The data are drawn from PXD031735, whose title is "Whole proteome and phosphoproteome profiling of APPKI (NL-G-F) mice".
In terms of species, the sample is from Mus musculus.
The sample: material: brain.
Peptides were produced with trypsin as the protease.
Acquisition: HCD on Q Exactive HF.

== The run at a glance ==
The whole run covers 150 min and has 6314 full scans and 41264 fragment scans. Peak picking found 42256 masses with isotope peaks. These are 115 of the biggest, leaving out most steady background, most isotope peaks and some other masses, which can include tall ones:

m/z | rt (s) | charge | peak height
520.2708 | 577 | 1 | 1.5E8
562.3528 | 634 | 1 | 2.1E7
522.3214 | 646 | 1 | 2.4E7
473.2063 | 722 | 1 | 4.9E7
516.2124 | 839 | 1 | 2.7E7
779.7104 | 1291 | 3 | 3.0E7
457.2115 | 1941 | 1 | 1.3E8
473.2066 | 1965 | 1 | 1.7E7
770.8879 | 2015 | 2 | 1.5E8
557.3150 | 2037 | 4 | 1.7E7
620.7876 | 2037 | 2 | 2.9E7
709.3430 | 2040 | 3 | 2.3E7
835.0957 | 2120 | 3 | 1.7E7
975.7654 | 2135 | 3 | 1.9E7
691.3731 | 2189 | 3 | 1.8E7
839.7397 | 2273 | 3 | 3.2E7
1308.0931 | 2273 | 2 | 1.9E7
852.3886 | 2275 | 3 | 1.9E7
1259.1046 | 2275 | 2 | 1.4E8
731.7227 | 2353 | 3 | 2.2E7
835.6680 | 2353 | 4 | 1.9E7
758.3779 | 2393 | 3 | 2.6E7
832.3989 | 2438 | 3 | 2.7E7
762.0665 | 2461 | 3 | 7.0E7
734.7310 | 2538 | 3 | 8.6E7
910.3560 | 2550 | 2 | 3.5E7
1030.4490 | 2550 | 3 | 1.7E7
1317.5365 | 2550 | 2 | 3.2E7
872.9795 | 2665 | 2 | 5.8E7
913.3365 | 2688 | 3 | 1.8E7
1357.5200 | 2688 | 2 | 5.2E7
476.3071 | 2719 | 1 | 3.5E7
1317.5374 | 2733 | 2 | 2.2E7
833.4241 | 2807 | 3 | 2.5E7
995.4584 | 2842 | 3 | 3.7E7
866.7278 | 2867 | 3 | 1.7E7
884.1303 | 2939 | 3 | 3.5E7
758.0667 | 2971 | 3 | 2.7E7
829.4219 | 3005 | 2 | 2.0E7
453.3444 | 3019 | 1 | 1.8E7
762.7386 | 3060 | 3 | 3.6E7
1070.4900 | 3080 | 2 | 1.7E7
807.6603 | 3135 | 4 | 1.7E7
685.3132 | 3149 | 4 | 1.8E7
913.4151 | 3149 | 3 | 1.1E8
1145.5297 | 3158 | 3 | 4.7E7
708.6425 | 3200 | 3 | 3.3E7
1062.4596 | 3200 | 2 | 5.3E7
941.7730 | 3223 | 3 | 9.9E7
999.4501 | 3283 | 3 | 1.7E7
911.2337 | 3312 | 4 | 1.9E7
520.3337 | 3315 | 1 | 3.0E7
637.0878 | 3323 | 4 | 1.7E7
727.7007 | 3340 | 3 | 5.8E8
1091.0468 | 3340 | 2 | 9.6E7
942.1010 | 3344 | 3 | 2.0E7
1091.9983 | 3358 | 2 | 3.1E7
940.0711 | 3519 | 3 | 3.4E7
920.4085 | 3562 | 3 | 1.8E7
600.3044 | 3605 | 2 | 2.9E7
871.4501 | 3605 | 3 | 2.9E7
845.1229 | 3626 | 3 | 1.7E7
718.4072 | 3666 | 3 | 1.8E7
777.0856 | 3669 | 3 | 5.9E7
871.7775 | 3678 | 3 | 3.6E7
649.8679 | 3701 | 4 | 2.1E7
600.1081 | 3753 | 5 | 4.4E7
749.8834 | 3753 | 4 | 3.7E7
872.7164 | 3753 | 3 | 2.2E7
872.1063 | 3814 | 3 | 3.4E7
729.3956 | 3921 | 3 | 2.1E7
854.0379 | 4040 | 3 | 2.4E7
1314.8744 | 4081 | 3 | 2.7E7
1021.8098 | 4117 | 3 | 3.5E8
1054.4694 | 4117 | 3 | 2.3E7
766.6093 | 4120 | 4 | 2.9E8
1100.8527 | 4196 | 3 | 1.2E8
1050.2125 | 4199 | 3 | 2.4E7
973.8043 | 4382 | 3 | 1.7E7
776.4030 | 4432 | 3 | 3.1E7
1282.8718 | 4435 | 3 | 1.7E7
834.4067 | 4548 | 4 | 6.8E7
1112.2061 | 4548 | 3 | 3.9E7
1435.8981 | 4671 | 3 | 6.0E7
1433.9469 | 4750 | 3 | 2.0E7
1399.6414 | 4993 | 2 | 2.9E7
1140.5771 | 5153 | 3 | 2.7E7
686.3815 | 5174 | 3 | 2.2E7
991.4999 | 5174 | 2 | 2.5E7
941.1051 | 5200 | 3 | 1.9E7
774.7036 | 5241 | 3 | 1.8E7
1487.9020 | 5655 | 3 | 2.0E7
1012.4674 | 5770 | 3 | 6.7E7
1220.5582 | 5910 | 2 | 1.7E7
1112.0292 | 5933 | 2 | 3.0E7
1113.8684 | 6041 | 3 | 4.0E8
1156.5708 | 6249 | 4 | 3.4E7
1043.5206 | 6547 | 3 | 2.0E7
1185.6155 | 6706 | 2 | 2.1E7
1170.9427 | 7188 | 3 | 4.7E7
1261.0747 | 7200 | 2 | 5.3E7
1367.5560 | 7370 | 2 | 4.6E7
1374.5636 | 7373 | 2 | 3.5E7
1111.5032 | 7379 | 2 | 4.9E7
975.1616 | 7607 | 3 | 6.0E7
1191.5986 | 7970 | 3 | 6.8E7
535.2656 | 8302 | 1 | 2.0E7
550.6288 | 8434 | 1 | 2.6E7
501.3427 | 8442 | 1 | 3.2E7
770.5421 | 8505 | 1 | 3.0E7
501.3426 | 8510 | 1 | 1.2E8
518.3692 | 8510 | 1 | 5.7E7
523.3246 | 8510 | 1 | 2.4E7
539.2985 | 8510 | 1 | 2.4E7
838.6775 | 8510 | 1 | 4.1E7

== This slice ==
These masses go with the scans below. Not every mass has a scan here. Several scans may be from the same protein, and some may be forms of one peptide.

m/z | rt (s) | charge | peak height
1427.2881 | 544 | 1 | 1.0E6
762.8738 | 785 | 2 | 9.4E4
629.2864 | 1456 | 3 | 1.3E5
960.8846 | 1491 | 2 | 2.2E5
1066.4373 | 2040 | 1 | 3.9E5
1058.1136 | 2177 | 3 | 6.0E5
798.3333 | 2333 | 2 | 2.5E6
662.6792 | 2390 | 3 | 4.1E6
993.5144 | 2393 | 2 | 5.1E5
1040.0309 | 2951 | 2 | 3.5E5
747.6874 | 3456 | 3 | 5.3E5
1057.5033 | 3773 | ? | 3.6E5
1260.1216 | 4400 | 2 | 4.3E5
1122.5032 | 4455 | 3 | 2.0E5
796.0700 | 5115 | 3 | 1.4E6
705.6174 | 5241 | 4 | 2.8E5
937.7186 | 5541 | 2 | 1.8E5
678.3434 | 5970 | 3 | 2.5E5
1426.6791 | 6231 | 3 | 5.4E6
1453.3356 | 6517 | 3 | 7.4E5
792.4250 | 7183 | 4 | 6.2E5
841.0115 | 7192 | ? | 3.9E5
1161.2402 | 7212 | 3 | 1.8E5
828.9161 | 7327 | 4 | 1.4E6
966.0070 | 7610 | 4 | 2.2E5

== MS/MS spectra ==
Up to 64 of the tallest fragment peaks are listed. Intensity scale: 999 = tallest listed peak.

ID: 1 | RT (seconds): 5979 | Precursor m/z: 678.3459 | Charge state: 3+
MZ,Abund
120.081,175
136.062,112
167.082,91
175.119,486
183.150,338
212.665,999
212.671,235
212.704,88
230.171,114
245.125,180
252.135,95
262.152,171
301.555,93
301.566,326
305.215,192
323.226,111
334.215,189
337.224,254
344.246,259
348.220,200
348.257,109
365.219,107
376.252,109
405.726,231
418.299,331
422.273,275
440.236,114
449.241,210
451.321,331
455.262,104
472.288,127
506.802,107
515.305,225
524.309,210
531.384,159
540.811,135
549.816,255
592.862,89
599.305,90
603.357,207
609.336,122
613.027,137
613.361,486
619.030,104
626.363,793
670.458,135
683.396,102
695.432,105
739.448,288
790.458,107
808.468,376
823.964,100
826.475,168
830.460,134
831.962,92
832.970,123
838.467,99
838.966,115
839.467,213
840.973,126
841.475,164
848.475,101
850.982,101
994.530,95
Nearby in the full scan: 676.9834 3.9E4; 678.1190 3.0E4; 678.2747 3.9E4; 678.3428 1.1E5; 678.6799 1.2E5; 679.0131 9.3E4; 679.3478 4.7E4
Peaks accounted for:
175.12 y1
245.13 y2-NH3
252.14 PGP internal
262.15 y2
305.22 cleaved tag
344.25 b3++
365.22 LPGP internal
418.30 b1
422.27 b5-H3PO4++
455.26 y4-NH3
472.29 y4
515.31 b7-H3PO4++
531.38 b2
609.34 y6-NH3
626.36 y6
670.46 b3-NH3
739.45 y7
808.47 y8-H3PO4
Likeliest peptide: [TMTpro]-LLRSS[Phospho]ADS[Phospho]LPGPISR
ID confidence: 70%
Lower-ranked matches: [TMTpro]-LLRS[Phospho]SADS[Phospho]LPGPISR (30%)
Localization is not certain.

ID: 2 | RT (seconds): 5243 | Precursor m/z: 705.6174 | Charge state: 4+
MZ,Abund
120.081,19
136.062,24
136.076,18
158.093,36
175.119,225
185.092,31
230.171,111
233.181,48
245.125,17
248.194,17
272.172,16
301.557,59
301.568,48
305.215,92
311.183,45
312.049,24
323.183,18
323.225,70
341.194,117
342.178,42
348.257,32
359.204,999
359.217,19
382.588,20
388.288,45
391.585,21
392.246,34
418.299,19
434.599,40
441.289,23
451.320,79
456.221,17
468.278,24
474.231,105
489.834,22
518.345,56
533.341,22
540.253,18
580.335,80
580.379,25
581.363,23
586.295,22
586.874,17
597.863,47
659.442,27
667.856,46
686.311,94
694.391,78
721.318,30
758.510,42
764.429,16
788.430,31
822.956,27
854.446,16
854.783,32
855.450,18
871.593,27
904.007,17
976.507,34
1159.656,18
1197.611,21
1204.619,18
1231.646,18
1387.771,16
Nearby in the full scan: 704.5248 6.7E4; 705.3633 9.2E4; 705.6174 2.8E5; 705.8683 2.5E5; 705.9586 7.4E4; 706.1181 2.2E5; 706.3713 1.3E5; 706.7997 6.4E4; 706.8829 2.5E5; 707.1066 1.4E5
Peaks accounted for:
120.08 imm. F
136.08 imm. Y
158.09 y1-NH3
175.12 y1
185.09 PS internal
245.13 y2-NH3
305.22 cleaved tag
341.19 y3-H2O
342.18 y3-NH3
359.20 y3
392.25 b1
441.29 b3++
456.22 y4-H2O
474.23 y4
580.34 b5++
580.38 FK[TMTpro] internal
667.86 y9-H3PO4++
686.31 y6
694.39 b7++
1159.66 b5
1387.77 b7
Likeliest peptide: [TMTpro]-SGK[TMTpro]YDLDFK[TMTpro]S[Phospho]PDDPSR
ID confidence: 99%

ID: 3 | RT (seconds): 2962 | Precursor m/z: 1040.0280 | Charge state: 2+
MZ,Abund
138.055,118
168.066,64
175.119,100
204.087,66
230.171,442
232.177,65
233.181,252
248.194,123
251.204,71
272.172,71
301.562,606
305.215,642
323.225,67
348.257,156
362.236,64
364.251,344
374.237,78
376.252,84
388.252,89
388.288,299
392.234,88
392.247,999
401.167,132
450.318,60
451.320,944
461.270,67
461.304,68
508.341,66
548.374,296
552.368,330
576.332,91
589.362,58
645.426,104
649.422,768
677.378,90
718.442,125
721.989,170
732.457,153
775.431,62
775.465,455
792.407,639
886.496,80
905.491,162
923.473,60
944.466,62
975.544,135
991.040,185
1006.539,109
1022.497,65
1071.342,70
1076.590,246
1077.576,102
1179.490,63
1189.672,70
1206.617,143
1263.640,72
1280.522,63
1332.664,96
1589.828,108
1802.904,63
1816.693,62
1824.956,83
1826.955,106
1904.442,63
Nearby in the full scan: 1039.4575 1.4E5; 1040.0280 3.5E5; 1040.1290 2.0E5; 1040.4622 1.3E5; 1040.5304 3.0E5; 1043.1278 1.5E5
Peaks accounted for:
305.22 cleaved tag
364.25 a1
392.25 b1
401.17 PSTD internal
451.32 y1
461.30 a2
552.37 y2
576.33 b3
649.42 y3
677.38 b4
718.44 y4-H3PO4
775.47 y5-H3PO4
792.41 b5
905.49 b6
975.54 y7-H3PO4
991.04 precursor-H3PO4++
1006.54 b7
1076.59 y8-H3PO4
1077.58 b8
1189.67 y9-H3PO4
1206.62 b9
1263.64 b10
1332.66 b11-H3PO4
1589.83 y13-H3PO4
Likeliest peptide: [TMTpro]-SPSTDITAEGS[Phospho]PTK[TMTpro]
ID confidence: 99%

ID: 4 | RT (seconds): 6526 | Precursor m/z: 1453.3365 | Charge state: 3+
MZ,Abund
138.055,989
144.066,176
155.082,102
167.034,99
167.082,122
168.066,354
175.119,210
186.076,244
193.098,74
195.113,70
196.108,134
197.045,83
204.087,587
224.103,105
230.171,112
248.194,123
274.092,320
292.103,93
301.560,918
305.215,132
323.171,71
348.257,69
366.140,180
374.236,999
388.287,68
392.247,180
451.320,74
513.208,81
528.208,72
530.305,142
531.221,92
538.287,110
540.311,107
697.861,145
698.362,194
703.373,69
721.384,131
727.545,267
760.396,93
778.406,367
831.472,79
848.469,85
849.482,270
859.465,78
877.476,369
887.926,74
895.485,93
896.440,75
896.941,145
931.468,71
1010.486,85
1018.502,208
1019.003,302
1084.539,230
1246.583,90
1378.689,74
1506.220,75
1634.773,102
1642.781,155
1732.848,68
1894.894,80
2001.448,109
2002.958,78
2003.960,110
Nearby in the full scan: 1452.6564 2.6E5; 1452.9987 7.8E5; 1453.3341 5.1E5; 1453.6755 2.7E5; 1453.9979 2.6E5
Peaks accounted for:
175.12 y1
305.22 cleaved tag
392.25 b1
530.31 y4
697.86 y13++
698.36 y13++ 13C
721.38 b4-H3PO4
778.41 b5-H3PO4
877.48 b6-H3PO4
887.93 y18-NH3++
896.44 y18++
896.94 y18++ 13C
1018.50 y20++
1019.00 y20++ 13C
1084.54 y10
Likeliest peptide: [TMTpro]-SPS[Phospho]YGVPSAPPTLEGS[Phospho]AEEPFPGGGEGPRPGPSSEQLNR isolated at M+2
ID confidence: 20%
Lower-ranked matches: [TMTpro]-S[Phospho]PSYGVPS[Phospho]APPTLEGSAEEPFPGGGEGPRPGPSSEQLNR isolated at M+2 (15%); [TMTpro]-SPS[Phospho]YGVPS[Phospho]APPTLEGSAEEPFPGGGEGPRPGPSSEQLNR isolated at M+2 (15%); [TMTpro]-S[Phospho]PSYGVPSAPPTLEGS[Phospho]AEEPFPGGGEGPRPGPSSEQLNR isolated at M+2 (15%)
Localization is not certain.

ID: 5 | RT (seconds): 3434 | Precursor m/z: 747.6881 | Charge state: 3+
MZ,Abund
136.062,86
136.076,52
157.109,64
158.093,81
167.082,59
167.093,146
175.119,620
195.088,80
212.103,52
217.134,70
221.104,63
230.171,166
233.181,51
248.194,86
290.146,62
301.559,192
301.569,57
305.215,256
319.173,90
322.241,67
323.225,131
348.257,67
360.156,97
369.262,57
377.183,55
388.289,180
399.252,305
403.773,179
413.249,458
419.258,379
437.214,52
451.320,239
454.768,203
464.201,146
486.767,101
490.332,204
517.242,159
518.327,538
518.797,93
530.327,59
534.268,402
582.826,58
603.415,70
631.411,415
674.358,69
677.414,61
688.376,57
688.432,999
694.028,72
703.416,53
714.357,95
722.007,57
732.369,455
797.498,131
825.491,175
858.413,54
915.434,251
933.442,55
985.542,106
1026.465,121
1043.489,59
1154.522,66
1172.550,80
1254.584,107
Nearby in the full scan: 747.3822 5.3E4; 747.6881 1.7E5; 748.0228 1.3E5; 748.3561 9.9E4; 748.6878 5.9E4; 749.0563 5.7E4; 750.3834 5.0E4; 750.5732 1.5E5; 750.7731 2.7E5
Peaks accounted for:
157.11 y1-H2O
158.09 y1-NH3
167.09 GH-CO internal
175.12 y1
195.09 GH internal
290.15 y2
305.22 cleaved tag
360.16 PFD internal
413.25 b5++
419.26 b1
437.21 y3
486.77 b6++
490.33 a2
517.24 y4-NH3
518.33 b2
534.27 y4
603.42 a3
631.41 b3
688.43 b4
714.36 y6-H2O
732.37 y6
797.50 a5
825.49 b5
858.41 y8-H3PO4
915.43 y9-H3PO4
1043.49 y10-H3PO4
Likeliest peptide: [TMTpro]-NVLGHM[Oxidation]QQGGS[Phospho]PTPFDR
ID confidence: 98%

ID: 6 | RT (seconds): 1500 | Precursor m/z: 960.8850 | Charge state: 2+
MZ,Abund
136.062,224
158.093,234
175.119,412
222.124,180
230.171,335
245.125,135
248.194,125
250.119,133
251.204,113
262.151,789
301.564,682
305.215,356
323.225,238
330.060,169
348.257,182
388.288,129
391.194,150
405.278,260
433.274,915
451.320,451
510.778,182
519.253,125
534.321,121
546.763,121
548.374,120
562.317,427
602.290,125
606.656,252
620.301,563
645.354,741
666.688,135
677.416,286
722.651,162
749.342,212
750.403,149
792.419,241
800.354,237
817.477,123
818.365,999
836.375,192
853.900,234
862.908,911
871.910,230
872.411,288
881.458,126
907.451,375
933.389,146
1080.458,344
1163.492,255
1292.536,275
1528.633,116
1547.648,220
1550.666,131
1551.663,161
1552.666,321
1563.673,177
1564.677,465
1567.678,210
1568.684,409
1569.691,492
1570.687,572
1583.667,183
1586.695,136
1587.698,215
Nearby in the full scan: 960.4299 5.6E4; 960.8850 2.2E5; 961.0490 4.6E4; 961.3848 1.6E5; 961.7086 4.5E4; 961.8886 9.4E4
Peaks accounted for:
158.09 y1-NH3
175.12 y1
245.13 y2-NH3
262.15 y2
305.22 cleaved tag
391.19 y3
405.28 a1
433.27 b1
519.25 y4
534.32 a2
562.32 b2
602.29 y5-H2O
620.30 y5
645.35 b3-H3PO4
749.34 y6
792.42 b4-H3PO4
818.37 y7-H3PO4
907.45 b5-H3PO4
933.39 y8-H3PO4
1080.46 y9-H3PO4
Likeliest peptide: [TMTpro]-QET[Phospho]FDS[Phospho]ETQESR
ID confidence: 98%

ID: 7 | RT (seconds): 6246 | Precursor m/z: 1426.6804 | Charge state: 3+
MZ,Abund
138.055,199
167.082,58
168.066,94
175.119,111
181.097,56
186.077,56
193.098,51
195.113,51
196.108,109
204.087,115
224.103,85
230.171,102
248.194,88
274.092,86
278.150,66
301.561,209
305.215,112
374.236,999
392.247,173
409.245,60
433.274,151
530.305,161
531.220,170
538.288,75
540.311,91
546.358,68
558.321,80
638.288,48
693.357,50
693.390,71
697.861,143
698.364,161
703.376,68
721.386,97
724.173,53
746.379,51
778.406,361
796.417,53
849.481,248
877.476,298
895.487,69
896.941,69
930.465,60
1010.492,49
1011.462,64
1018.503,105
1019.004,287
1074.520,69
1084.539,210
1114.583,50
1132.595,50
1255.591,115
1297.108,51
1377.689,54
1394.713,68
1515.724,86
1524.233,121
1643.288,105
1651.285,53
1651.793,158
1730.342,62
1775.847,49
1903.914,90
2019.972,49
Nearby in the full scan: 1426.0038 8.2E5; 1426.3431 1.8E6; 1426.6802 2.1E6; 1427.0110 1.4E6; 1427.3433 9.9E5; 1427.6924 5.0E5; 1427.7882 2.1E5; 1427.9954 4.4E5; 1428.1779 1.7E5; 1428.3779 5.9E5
Peaks accounted for:
175.12 y1
305.22 cleaved tag
409.25 PPTL internal
530.31 y4
538.29 PPTLE internal
558.32 b3-H3PO4
638.29 b3-H2O
697.86 y13++
698.36 y13++ 13C
721.39 b4-H3PO4
746.38 y6
778.41 b5-H3PO4
877.48 b6-H3PO4
930.47 y8
1018.50 y20++
1019.00 y20++ 13C
1074.52 y21-NH3++
1084.54 y10
1132.60 b9-H3PO4
1377.69 y13-NH3
1394.71 y13
1651.29 y33++
1651.79 y33++ 13C
Likeliest peptide: [TMTpro]-S[Phospho]PSYGVPSAPPTLEGSAEEPFPGGGEGPRPGPSSEQLNR isolated at M+2
ID confidence: 60%
Lower-ranked matches: [TMTpro]-SPS[Phospho]YGVPSAPPTLEGSAEEPFPGGGEGPRPGPSSEQLNR isolated at M+2 (25%)
Localization is not certain.

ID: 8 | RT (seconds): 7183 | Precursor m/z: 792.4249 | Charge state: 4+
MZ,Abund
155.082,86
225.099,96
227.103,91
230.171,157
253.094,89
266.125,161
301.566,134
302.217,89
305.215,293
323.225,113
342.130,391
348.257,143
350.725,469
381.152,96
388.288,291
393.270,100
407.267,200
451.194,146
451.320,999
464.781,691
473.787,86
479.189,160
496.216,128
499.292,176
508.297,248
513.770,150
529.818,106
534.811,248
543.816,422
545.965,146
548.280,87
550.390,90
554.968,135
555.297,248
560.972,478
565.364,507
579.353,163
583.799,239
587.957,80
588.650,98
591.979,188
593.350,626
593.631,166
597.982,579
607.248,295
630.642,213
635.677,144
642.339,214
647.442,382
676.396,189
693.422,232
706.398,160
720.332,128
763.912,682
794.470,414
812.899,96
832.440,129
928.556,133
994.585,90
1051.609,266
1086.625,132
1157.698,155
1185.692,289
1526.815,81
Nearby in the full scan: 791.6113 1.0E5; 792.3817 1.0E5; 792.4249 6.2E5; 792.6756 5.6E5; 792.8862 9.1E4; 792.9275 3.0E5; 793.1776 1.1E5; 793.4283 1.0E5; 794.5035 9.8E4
Peaks accounted for:
225.10 DH-CO internal
227.10 PE internal
253.09 DH internal
266.13 HQ internal
305.22 cleaved tag
342.13 PED internal
350.73 b4-H3PO4++
381.15 DHQ internal
407.27 b5-H3PO4++
451.19 GLS[Phospho]L internal
451.32 y1
464.78 b6-H3PO4++
479.19 PEDH internal
508.30 b7-H3PO4++
513.77 b6++
543.82 b8-H3PO4++
548.28 b7-H2O++
565.36 y2
583.80 b8-H2O++
587.96 b13+++
593.35 b9-H3PO4++
607.25 PEDHQ internal
630.64 b14+++
642.34 b9++
676.40 y3-NH3
693.42 y3
706.40 b11-H3PO4++
720.33 PEDHQL internal
763.91 b12-H3PO4++
794.47 y4
812.90 b12++
832.44 b13-H3PO4++
928.56 b6-H3PO4
994.59 y6
1051.61 y7
1086.63 b8-H3PO4
1185.69 b9-H3PO4
1526.82 b12-H3PO4
Likeliest peptide: [TMTpro]-RGLS[Phospho]LDSAVPEDHQLLGSLTQNK[TMTpro]
ID confidence: 99%

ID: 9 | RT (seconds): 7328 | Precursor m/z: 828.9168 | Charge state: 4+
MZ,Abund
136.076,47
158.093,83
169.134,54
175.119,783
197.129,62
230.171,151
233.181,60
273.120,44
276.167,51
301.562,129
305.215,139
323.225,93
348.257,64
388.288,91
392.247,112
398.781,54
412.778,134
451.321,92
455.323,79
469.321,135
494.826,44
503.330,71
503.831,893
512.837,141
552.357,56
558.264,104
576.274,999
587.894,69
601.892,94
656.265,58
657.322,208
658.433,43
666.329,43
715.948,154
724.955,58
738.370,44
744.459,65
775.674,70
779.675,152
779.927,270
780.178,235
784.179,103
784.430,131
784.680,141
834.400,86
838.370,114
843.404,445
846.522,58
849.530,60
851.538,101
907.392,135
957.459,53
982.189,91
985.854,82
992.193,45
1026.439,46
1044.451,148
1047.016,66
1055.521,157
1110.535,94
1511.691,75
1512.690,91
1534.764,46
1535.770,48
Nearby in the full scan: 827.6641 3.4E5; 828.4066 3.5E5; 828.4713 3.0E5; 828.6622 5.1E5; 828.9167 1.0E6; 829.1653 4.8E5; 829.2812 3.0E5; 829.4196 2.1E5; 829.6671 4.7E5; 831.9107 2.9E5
Peaks accounted for:
158.09 y1-NH3
169.13 PV-CO internal
175.12 y1
197.13 PV internal
273.12 y2-NH3
305.22 cleaved tag
392.25 b1
412.78 b2++
469.32 b3++
503.83 b4-H3PO4++
552.36 b5-H3PO4++
558.26 y6-H2O
576.27 y6
601.89 b6-H3PO4++
657.32 y12-H3PO4++
658.43 b7-H3PO4++
715.95 b8-H3PO4++
744.46 b9-H3PO4++
838.37 y8
843.40 y16-H3PO4++
907.39 y9-H3PO4
957.46 y18-H3PO4++
1044.45 y10-H3PO4
1055.52 y20-H3PO4++
Likeliest peptide: [TMTpro]-SK[TMTpro]LS[Phospho]PVLDGVSELRHS[Phospho]FDGSAADR isolated at M+1
ID confidence: 99%

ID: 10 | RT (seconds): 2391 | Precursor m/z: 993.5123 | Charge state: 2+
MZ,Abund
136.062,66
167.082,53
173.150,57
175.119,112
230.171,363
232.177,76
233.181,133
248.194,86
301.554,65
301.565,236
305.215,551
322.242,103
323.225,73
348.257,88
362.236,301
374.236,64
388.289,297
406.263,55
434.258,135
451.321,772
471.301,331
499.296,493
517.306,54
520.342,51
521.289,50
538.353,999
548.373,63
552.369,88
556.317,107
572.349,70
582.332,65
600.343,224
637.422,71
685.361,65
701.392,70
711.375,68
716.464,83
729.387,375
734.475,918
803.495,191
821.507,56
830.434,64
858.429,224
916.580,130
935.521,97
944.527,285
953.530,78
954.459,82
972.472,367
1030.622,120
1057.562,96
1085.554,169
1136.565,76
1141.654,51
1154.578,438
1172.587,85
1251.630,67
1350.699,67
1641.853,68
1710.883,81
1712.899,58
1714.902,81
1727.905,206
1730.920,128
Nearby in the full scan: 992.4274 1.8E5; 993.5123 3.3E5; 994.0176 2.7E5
Peaks accounted for:
305.22 cleaved tag
362.24 b1
451.32 y1
471.30 a2
499.30 b2
520.34 y2-H2O
538.35 y2
572.35 a3
582.33 b3-H2O
600.34 b3
637.42 y3
701.39 a4
711.38 b4-H2O
716.46 y4-H2O
729.39 b4
734.48 y4
803.50 y5-H3PO4
830.43 a5
858.43 b5
916.58 y6-H3PO4
944.53 precursor-H3PO4++
954.46 b6-H2O
972.47 b6
1030.62 y7-H3PO4
1057.56 a7
1085.55 b7
1154.58 b8-H3PO4
1251.63 b9-H3PO4
1350.70 b10-H3PO4
Likeliest peptide: [TMTpro]-GHTEENLS[Phospho]PVSK[TMTpro]
ID confidence: 99%

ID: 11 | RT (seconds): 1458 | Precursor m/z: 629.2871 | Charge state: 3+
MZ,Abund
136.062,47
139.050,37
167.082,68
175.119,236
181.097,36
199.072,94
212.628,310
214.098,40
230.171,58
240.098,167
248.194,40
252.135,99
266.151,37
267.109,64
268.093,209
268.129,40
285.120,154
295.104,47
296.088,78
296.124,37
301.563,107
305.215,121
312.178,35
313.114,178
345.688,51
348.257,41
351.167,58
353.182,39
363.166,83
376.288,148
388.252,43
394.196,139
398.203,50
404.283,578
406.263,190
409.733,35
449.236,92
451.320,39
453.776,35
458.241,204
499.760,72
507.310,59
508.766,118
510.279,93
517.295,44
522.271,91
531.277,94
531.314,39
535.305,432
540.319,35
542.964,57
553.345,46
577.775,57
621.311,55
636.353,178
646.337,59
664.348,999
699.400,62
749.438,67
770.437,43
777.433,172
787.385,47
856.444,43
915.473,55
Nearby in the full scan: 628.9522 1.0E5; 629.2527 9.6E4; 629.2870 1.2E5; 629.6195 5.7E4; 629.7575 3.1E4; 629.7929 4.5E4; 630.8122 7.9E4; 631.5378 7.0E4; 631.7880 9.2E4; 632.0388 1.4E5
Peaks accounted for: no assignments
Likeliest peptide: unidentified

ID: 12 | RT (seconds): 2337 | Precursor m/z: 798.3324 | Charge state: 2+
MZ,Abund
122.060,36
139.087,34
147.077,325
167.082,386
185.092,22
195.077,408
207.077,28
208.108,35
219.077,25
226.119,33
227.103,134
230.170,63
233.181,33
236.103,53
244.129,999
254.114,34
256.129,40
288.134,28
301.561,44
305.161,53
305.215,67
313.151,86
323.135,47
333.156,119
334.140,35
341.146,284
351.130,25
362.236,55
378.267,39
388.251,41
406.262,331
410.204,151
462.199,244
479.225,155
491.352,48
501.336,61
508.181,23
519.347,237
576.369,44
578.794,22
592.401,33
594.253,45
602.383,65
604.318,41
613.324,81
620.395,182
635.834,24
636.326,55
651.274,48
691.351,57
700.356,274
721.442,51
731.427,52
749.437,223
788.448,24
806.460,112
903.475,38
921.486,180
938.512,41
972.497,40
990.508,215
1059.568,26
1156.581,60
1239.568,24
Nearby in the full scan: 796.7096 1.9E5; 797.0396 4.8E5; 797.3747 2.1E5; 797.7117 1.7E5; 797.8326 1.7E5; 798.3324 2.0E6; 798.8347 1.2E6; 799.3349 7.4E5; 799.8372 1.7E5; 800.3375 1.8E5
Peaks accounted for:
147.08 y1
226.12 y2-H2O
227.10 y2-NH3
244.13 y2
305.22 cleaved tag
313.15 y3-H3PO4
378.27 a1
406.26 b1
410.20 y4-H3PO4
491.35 a2
501.34 b2-H2O
508.18 y4
519.35 b2
592.40 a3
602.38 b3-H2O
620.40 b3
721.44 a4
731.43 b4-H2O
749.44 b4
788.45 b5-H2O
806.46 b5
903.48 b6-H2O
921.49 b6
990.51 b7-H3PO4
Likeliest peptide: [TMTpro]-TLTEGDS[Phospho]PS[Phospho]PQ
ID confidence: 99%

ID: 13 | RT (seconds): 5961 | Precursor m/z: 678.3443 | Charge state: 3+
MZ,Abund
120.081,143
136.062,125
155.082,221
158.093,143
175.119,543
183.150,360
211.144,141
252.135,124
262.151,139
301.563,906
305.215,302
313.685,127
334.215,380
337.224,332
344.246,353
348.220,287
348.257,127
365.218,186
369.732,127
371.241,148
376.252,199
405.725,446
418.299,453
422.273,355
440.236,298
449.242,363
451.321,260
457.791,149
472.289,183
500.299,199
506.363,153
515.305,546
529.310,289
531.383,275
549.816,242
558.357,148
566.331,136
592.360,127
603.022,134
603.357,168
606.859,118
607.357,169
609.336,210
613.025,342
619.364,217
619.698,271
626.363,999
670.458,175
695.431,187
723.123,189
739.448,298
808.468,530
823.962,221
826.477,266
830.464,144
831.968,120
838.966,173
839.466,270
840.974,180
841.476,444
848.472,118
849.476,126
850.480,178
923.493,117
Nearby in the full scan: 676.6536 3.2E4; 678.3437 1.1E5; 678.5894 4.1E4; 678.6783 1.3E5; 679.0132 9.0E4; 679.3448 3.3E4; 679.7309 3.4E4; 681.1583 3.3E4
Peaks accounted for:
158.09 y1-NH3
175.12 y1
252.14 PGP internal
262.15 y2
305.22 cleaved tag
313.69 y6++
344.25 b3++
365.22 LPGP internal
418.30 b1
422.27 b5-H3PO4++
457.79 b6-H3PO4++
472.29 y4
515.31 b7-H3PO4++
529.31 y5
531.38 b2
609.34 y6-NH3
626.36 y6
670.46 b3-NH3
739.45 y7
808.47 y8-H3PO4
Likeliest peptide: [TMTpro]-LLRSS[Phospho]ADS[Phospho]LPGPISR
ID confidence: 75%
Lower-ranked matches: [TMTpro]-LLRS[Phospho]SADS[Phospho]LPGPISR (25%)
Localization is not certain.

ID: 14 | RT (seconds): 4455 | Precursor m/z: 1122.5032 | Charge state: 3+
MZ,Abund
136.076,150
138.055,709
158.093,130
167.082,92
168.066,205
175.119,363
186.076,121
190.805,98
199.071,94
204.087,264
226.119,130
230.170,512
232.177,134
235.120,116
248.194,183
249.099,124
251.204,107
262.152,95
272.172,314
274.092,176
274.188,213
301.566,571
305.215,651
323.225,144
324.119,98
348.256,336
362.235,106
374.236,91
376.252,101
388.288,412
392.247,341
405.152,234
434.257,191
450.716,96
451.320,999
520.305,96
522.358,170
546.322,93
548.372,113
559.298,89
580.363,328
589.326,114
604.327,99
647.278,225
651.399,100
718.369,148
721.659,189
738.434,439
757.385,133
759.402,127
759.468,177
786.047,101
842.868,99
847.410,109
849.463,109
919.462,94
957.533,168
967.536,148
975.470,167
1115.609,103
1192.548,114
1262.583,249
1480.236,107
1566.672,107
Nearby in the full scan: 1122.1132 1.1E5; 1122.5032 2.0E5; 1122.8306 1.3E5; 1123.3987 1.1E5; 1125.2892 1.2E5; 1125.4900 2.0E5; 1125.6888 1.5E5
Peaks accounted for:
305.22 cleaved tag
392.25 b1
451.32 y1
520.31 b2
580.36 y2
589.33 b3-H3PO4
651.40 y3
718.37 b4-H3PO4
738.43 y4
847.41 b5-H3PO4
849.46 y5-NH3
919.46 y13++
967.54 y6
975.47 b6-H3PO4
1262.58 b9-H3PO4
Likeliest peptide: [TMTpro]-SQS[Phospho]EEQSEAS[Phospho]SEHLEQFTQSAEK[TMTpro] isolated at M+1
ID confidence: 60%
Lower-ranked matches: [TMTpro]-SQS[Phospho]EEQSEASS[Phospho]EHLEQFTQSAEK[TMTpro] isolated at M+1 (20%); [TMTpro]-SQS[Phospho]EEQS[Phospho]EASSEHLEQFTQSAEK[TMTpro] isolated at M+1 (15%)
Localization is not certain.

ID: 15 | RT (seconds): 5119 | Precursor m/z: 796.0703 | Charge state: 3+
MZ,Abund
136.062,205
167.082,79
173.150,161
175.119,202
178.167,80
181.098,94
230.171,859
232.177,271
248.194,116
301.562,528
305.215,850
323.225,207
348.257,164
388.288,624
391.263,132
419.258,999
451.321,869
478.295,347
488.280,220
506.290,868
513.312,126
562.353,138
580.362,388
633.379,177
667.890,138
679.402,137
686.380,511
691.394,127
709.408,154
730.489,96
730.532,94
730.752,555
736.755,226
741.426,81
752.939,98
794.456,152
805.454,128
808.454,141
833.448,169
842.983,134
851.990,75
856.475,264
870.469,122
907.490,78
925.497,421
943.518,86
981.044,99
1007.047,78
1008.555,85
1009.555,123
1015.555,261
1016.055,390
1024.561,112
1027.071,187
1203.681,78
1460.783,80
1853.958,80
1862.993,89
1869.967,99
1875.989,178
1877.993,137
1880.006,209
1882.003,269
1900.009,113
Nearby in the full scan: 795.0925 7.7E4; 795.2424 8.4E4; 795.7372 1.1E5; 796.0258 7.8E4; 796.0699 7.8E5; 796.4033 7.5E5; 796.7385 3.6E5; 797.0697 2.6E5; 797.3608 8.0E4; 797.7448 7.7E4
Peaks accounted for:
305.22 cleaved tag
391.26 a1
419.26 b1
451.32 y1
478.30 a2
488.28 b2-H2O
506.29 b2
562.35 y2-H2O
580.36 y2
633.38 b6-H3PO4++
679.40 y6-H3PO4++
686.38 b4-H3PO4
691.39 y3-H2O
709.41 y3
752.94 y7-H3PO4++
833.45 b5-H3PO4
856.48 y4
925.50 y5-H3PO4
1869.97 y10-H3PO4
Likeliest peptide: [TMTpro]-NSPT[Phospho]FK[TMTpro]S[Phospho]FEEK[TMTpro]
ID confidence: 80%
Lower-ranked matches: [TMTpro]-NS[Phospho]PTFK[TMTpro]S[Phospho]FEEK[TMTpro] (15%)
Localization is not certain.

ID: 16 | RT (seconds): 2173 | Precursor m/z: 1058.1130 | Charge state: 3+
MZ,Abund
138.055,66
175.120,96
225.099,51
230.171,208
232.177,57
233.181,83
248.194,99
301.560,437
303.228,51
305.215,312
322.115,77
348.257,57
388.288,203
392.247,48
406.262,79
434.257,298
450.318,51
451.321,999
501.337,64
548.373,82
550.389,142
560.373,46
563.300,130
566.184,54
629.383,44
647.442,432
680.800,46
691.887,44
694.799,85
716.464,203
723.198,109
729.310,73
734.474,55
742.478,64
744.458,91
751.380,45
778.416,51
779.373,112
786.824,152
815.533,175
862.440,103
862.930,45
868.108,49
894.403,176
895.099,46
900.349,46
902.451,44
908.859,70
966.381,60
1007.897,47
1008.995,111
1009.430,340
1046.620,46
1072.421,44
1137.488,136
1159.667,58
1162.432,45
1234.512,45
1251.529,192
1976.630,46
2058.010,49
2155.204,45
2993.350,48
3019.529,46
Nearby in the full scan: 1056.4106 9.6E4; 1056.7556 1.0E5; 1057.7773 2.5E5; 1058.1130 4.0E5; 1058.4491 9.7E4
Peaks accounted for:
305.22 cleaved tag
406.26 a1
434.26 b1
451.32 y1
550.39 y2
563.30 b2
647.44 y3
694.80 b9++
716.46 y4-H3PO4
729.31 b10-H3PO4++
751.38 a4
779.37 b4
786.82 b11-H3PO4++
815.53 y5-H3PO4
894.40 b5
908.86 b13-H3PO4++
1009.43 b6
1137.49 b7
1159.67 y8-H3PO4
1234.51 b8-NH3
1251.53 b8
Likeliest peptide: [TMTpro]-EESEDDQNHS[Phospho]DEDNTEVS[Phospho]PVK[TMTpro] isolated at M+1
ID confidence: 95%

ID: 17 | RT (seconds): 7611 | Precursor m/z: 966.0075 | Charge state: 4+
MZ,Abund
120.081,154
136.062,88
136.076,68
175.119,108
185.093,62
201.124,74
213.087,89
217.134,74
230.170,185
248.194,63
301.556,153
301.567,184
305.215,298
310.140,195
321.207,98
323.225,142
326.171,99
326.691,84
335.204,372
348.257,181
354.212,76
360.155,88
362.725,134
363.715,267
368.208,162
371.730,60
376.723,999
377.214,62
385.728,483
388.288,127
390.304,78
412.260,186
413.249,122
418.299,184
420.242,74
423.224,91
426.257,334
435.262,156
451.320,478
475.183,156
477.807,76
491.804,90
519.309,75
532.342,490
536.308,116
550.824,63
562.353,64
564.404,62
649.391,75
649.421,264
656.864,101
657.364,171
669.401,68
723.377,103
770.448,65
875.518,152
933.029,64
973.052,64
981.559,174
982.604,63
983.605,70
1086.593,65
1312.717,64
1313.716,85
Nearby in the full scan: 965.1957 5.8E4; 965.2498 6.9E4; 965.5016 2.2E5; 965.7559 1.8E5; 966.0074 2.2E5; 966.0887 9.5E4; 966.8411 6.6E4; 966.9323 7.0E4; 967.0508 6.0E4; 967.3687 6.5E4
Peaks accounted for:
175.12 y1
305.22 cleaved tag
335.20 b4++
376.72 b5-H2O++
385.73 b5++
426.26 b6-H2O++
435.26 b6++
532.34 b3
669.40 b4
770.45 b5
Likeliest peptide: [TMTpro]-GGLHTVAVM[Oxidation]N[Deamidated]VGAPAAGMNAAVRS[Phospho]TVRIGLIQGNR isolated at M+1
ID confidence: 20%
Lower-ranked matches: [TMTpro]-GGLHTVAVM[Oxidation]NVGAPAAGMN[Deamidated]AAVRS[Phospho]TVRIGLIQGNR isolated at M+1 (10%); [TMTpro]-GGLHTVAVM[Oxidation]NVGAPAAGMNAAVRS[Phospho]TVRIGLIQGN[Deamidated]R isolated at M+1 (10%); [TMTpro]-GGLHTVAVM[Oxidation]NVGAPAAGMNAAVRS[Phospho]TVRIGLIQ[Deamidated]GNR isolated at M+1 (5%)

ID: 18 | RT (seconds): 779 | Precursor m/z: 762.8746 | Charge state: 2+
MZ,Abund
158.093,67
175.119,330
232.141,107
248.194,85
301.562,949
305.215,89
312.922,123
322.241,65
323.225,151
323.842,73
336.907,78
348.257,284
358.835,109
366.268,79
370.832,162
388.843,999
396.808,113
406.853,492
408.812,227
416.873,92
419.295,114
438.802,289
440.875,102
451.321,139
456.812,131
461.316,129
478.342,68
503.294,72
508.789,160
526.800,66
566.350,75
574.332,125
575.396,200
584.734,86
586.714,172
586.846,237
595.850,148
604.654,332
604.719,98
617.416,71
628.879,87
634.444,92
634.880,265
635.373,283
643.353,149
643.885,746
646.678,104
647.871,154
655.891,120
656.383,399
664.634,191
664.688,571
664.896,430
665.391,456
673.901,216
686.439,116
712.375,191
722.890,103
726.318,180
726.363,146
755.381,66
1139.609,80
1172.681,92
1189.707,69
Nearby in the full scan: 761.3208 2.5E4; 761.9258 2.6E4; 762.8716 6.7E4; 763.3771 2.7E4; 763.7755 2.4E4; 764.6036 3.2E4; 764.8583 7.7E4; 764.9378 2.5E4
Peaks accounted for:
158.09 y1-NH3
175.12 y1
232.14 y2
305.22 cleaved tag
461.32 b1
503.29 y5
574.33 y6
617.42 b2
643.35 y7-H3PO4
686.44 b3-H3PO4
Likeliest peptide: [TMTpro]-RRS[Phospho]S[Phospho]AASLGR
ID confidence: 90%

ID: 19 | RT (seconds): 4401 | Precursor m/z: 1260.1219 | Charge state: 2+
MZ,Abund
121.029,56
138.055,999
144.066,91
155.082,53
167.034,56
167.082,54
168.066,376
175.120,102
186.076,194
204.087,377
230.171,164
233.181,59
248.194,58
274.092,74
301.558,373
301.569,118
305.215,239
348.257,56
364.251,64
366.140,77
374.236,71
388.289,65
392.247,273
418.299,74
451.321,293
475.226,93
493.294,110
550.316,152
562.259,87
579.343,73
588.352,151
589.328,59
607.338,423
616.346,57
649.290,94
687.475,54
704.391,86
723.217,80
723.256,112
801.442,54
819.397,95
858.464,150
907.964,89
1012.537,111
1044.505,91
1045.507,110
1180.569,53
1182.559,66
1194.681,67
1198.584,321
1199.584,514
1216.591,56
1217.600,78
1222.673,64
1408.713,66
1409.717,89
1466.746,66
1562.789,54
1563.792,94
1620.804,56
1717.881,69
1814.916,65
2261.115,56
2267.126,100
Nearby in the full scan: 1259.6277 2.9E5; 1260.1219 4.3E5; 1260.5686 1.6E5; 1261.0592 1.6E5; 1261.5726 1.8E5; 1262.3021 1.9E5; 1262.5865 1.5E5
Peaks accounted for:
175.12 y1
305.22 cleaved tag
364.25 a1
392.25 b1
475.23 y5-H3PO4
493.29 b2
550.32 b3
562.26 y6-H3PO4
579.34 a4
589.33 b4-H2O
607.34 b4
649.29 y7-H3PO4
704.39 b5
801.44 b6
819.40 y9-H3PO4
858.46 b7
1012.54 b9
1044.51 y11-H3PO4
1045.51 y11-H3PO4 13C
1194.68 a11
1198.58 y13-H3PO4
1199.58 y13-H3PO4 13C
1222.67 b11
1408.71 y15-H3PO4
1409.72 y15-H3PO4 13C
1562.79 y17-H3PO4
1563.79 y17-H3PO4 13C
Likeliest peptide: [TMTpro]-STGGPPGPGPLPGPQGLSSSSGS[Phospho]R isolated at M+1
ID confidence: 35%
Lower-ranked matches: [TMTpro]-STGGPPGPGPLPGPQGLSSSS[Phospho]GSR isolated at M+1 (30%); [TMTpro]-STGGPPGPGPLPGPQGLSSS[Phospho]SGSR isolated at M+1 (25%)
Localization is not certain.

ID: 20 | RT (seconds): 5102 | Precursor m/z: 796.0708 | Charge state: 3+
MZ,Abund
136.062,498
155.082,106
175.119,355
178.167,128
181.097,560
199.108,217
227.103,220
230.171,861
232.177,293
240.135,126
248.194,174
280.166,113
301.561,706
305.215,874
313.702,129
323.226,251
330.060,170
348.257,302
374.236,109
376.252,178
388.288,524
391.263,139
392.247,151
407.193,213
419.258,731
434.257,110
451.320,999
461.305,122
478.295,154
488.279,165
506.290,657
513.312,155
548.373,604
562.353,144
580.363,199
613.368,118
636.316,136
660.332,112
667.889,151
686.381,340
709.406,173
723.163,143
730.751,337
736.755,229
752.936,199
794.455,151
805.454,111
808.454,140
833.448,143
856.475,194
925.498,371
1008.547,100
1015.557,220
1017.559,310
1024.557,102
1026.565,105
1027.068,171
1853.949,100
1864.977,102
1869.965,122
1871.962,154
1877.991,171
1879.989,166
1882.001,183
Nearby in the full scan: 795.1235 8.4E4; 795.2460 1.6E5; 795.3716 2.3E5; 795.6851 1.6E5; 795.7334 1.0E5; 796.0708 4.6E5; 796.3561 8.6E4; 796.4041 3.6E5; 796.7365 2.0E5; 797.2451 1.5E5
Peaks accounted for:
305.22 cleaved tag
391.26 a1
419.26 b1
451.32 y1
478.30 a2
488.28 b2-H2O
506.29 b2
562.35 y2-H2O
580.36 y2
686.38 b4-H3PO4
709.41 y3
752.94 y7-H3PO4++
833.45 b5-H3PO4
856.48 y4
925.50 y5-H3PO4
1869.97 y10-H3PO4
Likeliest peptide: [TMTpro]-NSPT[Phospho]FK[TMTpro]S[Phospho]FEEK[TMTpro]
ID confidence: 95%

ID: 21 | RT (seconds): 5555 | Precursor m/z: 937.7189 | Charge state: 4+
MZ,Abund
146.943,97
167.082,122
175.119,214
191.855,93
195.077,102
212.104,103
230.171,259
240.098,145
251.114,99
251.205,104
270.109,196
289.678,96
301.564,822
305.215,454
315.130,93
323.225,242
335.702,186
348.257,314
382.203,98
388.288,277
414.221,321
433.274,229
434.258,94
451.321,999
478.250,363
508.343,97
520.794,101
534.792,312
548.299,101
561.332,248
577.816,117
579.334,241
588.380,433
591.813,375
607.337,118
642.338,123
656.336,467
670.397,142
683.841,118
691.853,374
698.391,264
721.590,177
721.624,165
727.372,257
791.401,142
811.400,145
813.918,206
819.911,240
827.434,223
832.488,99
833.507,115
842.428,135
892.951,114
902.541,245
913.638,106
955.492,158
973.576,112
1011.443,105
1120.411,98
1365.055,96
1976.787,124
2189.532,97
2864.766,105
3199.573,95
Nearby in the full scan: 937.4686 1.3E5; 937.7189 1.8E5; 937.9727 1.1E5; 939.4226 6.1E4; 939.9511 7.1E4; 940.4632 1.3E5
Peaks accounted for:
212.10 GPG internal
270.11 PGD internal
305.22 cleaved tag
315.13 NEA internal
414.22 b4++
433.27 b1
451.32 y1
478.25 b5++
534.79 b6++
561.33 b2
579.33 y8++
588.38 y2
591.81 b7++
656.34 b8++
670.40 a3
691.85 b9++
698.39 b3
727.37 b10++
791.40 b11++
811.40 b12-NH3++
813.92 y13-H3PO4++
819.91 b12++
827.43 b4
842.43 y14-H3PO4++
892.95 y15-H3PO4++
902.54 y5
955.49 b5
973.58 y6
Likeliest peptide: [TMTpro]-QQHEQLNEAAQGILTGPGDMS[Phospho]PSASQVHK[TMTpro] isolated at M+1
ID confidence: 95%

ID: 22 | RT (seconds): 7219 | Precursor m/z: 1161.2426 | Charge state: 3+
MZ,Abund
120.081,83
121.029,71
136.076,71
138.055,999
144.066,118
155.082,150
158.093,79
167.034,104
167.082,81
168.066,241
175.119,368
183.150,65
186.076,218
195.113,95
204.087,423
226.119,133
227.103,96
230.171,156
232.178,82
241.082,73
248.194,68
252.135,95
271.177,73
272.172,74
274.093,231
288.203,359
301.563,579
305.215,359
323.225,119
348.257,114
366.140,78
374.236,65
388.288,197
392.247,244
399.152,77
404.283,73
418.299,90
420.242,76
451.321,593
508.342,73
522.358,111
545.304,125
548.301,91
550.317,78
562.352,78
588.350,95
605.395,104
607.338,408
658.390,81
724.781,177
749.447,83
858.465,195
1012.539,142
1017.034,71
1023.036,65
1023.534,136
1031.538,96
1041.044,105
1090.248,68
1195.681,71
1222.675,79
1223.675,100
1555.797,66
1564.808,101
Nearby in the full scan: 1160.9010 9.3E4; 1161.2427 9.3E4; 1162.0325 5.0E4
Peaks accounted for:
158.09 y1-NH3
175.12 y1
252.14 GPP internal
271.18 y2-NH3
288.20 y2
305.22 cleaved tag
392.25 b1
545.30 y5
550.32 b3
607.34 b4
658.39 y6
858.47 b7
1012.54 b9
1222.68 b11
1223.68 b11 13C
Likeliest peptide: [TMTpro]-STGGPPGPGPLPGPQGLSSSS[Phospho]GS[Phospho]RELLGAELR isolated at M+2
ID confidence: 15%
Lower-ranked matches: [TMTpro]-STGGPPGPGPLPGPQGLS[Phospho]SSSGS[Phospho]RELLGAELR isolated at M+2 (10%); [TMTpro]-STGGPPGPGPLPGPQGLSS[Phospho]SSGS[Phospho]RELLGAELR isolated at M+2 (10%); [TMTpro]-STGGPPGPGPLPGPQGLSSS[Phospho]SGS[Phospho]RELLGAELR isolated at M+2 (10%)
Localization is not certain.

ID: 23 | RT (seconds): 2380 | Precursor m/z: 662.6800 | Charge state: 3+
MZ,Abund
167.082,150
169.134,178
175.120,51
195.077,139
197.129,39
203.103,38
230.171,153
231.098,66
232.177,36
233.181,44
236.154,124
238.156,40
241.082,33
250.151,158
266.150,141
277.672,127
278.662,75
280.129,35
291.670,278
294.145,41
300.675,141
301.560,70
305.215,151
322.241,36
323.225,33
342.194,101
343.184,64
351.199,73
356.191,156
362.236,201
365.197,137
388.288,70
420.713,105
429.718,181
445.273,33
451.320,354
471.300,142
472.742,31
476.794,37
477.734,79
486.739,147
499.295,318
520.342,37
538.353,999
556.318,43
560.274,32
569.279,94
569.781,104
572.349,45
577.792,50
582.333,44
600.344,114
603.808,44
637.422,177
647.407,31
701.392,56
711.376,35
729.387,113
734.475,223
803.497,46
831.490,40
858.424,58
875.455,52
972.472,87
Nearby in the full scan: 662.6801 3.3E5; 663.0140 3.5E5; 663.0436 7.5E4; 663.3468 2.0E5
The same neutral mass as scan 10, at another charge and at about the same time. The peaks in common include scan 10's b3, b4, b5, b6, y1, y2, y3 and y4.
Peaks accounted for:
169.13 PV-CO internal
197.13 PV internal
203.10 TE-CO internal
231.10 TE internal
250.15 b2++
291.67 b3-H2O++
300.68 b3++
305.22 cleaved tag
356.19 b4-H2O++
362.24 b1
365.20 b4++
420.71 b5-H2O++
429.72 b5++
451.32 y1
471.30 a2
477.73 b6-H2O++
486.74 b6++
499.30 b2
520.34 y2-H2O
538.35 y2
572.35 a3
577.79 b8-H3PO4++
582.33 b3-H2O
600.34 b3
637.42 y3
701.39 a4
711.38 b4-H2O
729.39 b4
734.48 y4
803.50 y5-H3PO4
858.42 b5
972.47 b6
Likeliest peptide: [TMTpro]-GHTEENLS[Phospho]PVSK[TMTpro]
ID confidence: 99%

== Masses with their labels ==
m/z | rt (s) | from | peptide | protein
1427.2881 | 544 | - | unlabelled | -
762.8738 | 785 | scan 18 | [TMTpro]-RRS[Phospho]S[Phospho]AASLGR | Agap2
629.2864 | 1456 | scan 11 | unlabelled | -
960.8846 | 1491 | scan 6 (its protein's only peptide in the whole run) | [TMTpro]-QET[Phospho]FDS[Phospho]ETQESR | Cacnb2 (rests on one peptide)
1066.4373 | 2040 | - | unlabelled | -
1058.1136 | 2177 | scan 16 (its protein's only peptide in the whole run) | [TMTpro]-EESEDDQNHS[Phospho]DEDNTEVS[Phospho]PVK[TMTpro] isolated at M+1 | Rasgrf1 (rests on one peptide)
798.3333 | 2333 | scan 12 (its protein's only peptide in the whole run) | [TMTpro]-TLTEGDS[Phospho]PS[Phospho]PQ | Cyb561 (rests on one peptide)
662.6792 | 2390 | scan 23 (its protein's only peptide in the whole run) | [TMTpro]-GHTEENLS[Phospho]PVSK[TMTpro] | Fam169a (rests on one peptide)
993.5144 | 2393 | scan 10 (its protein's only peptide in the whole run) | [TMTpro]-GHTEENLS[Phospho]PVSK[TMTpro] | Fam169a (rests on one peptide)
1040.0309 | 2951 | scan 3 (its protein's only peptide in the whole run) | [TMTpro]-SPSTDITAEGS[Phospho]PTK[TMTpro] | Kcnq5 (rests on one peptide)
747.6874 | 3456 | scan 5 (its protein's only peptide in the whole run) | [TMTpro]-NVLGHM[Oxidation]QQGGS[Phospho]PTPFDR | Pfkm (rests on one peptide)
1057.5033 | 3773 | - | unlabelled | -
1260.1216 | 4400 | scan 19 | [TMTpro]-STGGPPGPGPLPGPQGLSSSSGS[Phospho]R isolated at M+1 (site uncertain) | Agap2
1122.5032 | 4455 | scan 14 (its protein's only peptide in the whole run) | [TMTpro]-SQS[Phospho]EEQSEAS[Phospho]SEHLEQFTQSAEK[TMTpro] isolated at M+1 (site uncertain) | Fam169a (rests on one peptide)
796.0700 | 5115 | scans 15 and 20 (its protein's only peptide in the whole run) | [TMTpro]-NSPT[Phospho]FK[TMTpro]S[Phospho]FEEK[TMTpro] | Tpd52 (rests on one peptide)
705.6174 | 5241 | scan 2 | [TMTpro]-SGK[TMTpro]YDLDFK[TMTpro]S[Phospho]PDDPSR | Eno1
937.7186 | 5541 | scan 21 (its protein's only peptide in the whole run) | [TMTpro]-QQHEQLNEAAQGILTGPGDMS[Phospho]PSASQVHK[TMTpro] isolated at M+1 | Macf1 (rests on one peptide)
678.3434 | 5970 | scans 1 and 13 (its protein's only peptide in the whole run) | [TMTpro]-LLRSS[Phospho]ADS[Phospho]LPGPISR (site uncertain) | Ncoa5 (rests on one peptide)
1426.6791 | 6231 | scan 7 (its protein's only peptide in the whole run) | [TMTpro]-S[Phospho]PSYGVPSAPPTLEGSAEEPFPGGGEGPRPGPSSEQLNR isolated at M+2 (site uncertain) | Slc25a46 (rests on one peptide)
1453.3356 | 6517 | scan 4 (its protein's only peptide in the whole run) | [TMTpro]-SPS[Phospho]YGVPSAPPTLEGS[Phospho]AEEPFPGGGEGPRPGPSSEQLNR isolated at M+2 (only a guess) | Slc25a46, if the peptide is right (rests on one peptide)
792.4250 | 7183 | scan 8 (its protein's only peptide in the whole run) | [TMTpro]-RGLS[Phospho]LDSAVPEDHQLLGSLTQNK[TMTpro] | Tph2 (rests on one peptide)
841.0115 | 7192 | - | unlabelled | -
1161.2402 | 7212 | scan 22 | [TMTpro]-STGGPPGPGPLPGPQGLSSSS[Phospho]GS[Phospho]RELLGAELR isolated at M+2 (only a guess) | Agap2, if the peptide is right
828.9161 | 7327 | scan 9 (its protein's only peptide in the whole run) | [TMTpro]-SK[TMTpro]LS[Phospho]PVLDGVSELRHS[Phospho]FDGSAADR isolated at M+1 | Tbr1 (rests on one peptide)
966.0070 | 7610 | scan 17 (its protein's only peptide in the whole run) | [TMTpro]-GGLHTVAVM[Oxidation]N[Deamidated]VGAPAAGMNAAVRS[Phospho]TVRIGLIQGNR isolated at M+1 (only a guess) | Pfkm, if the peptide is right (rests on one peptide)

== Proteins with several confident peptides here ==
- Scans 10, 14 and 23: 2 peptides of Soluble lamin-associated protein of 75 kDa (Fam169a, Q5XG69). These scans cover residues 505-516 and 604-626 of its 665 residues.
- Scans 18 and 19: 2 peptides of Arf-GAP with GTPase, ANK repeat and PH domain-containing protein 2 (Agap2, Q3UHD9). These scans cover residues 349-372 and 1169-1178 of its 1186 residues. Scan 22 may belong here too.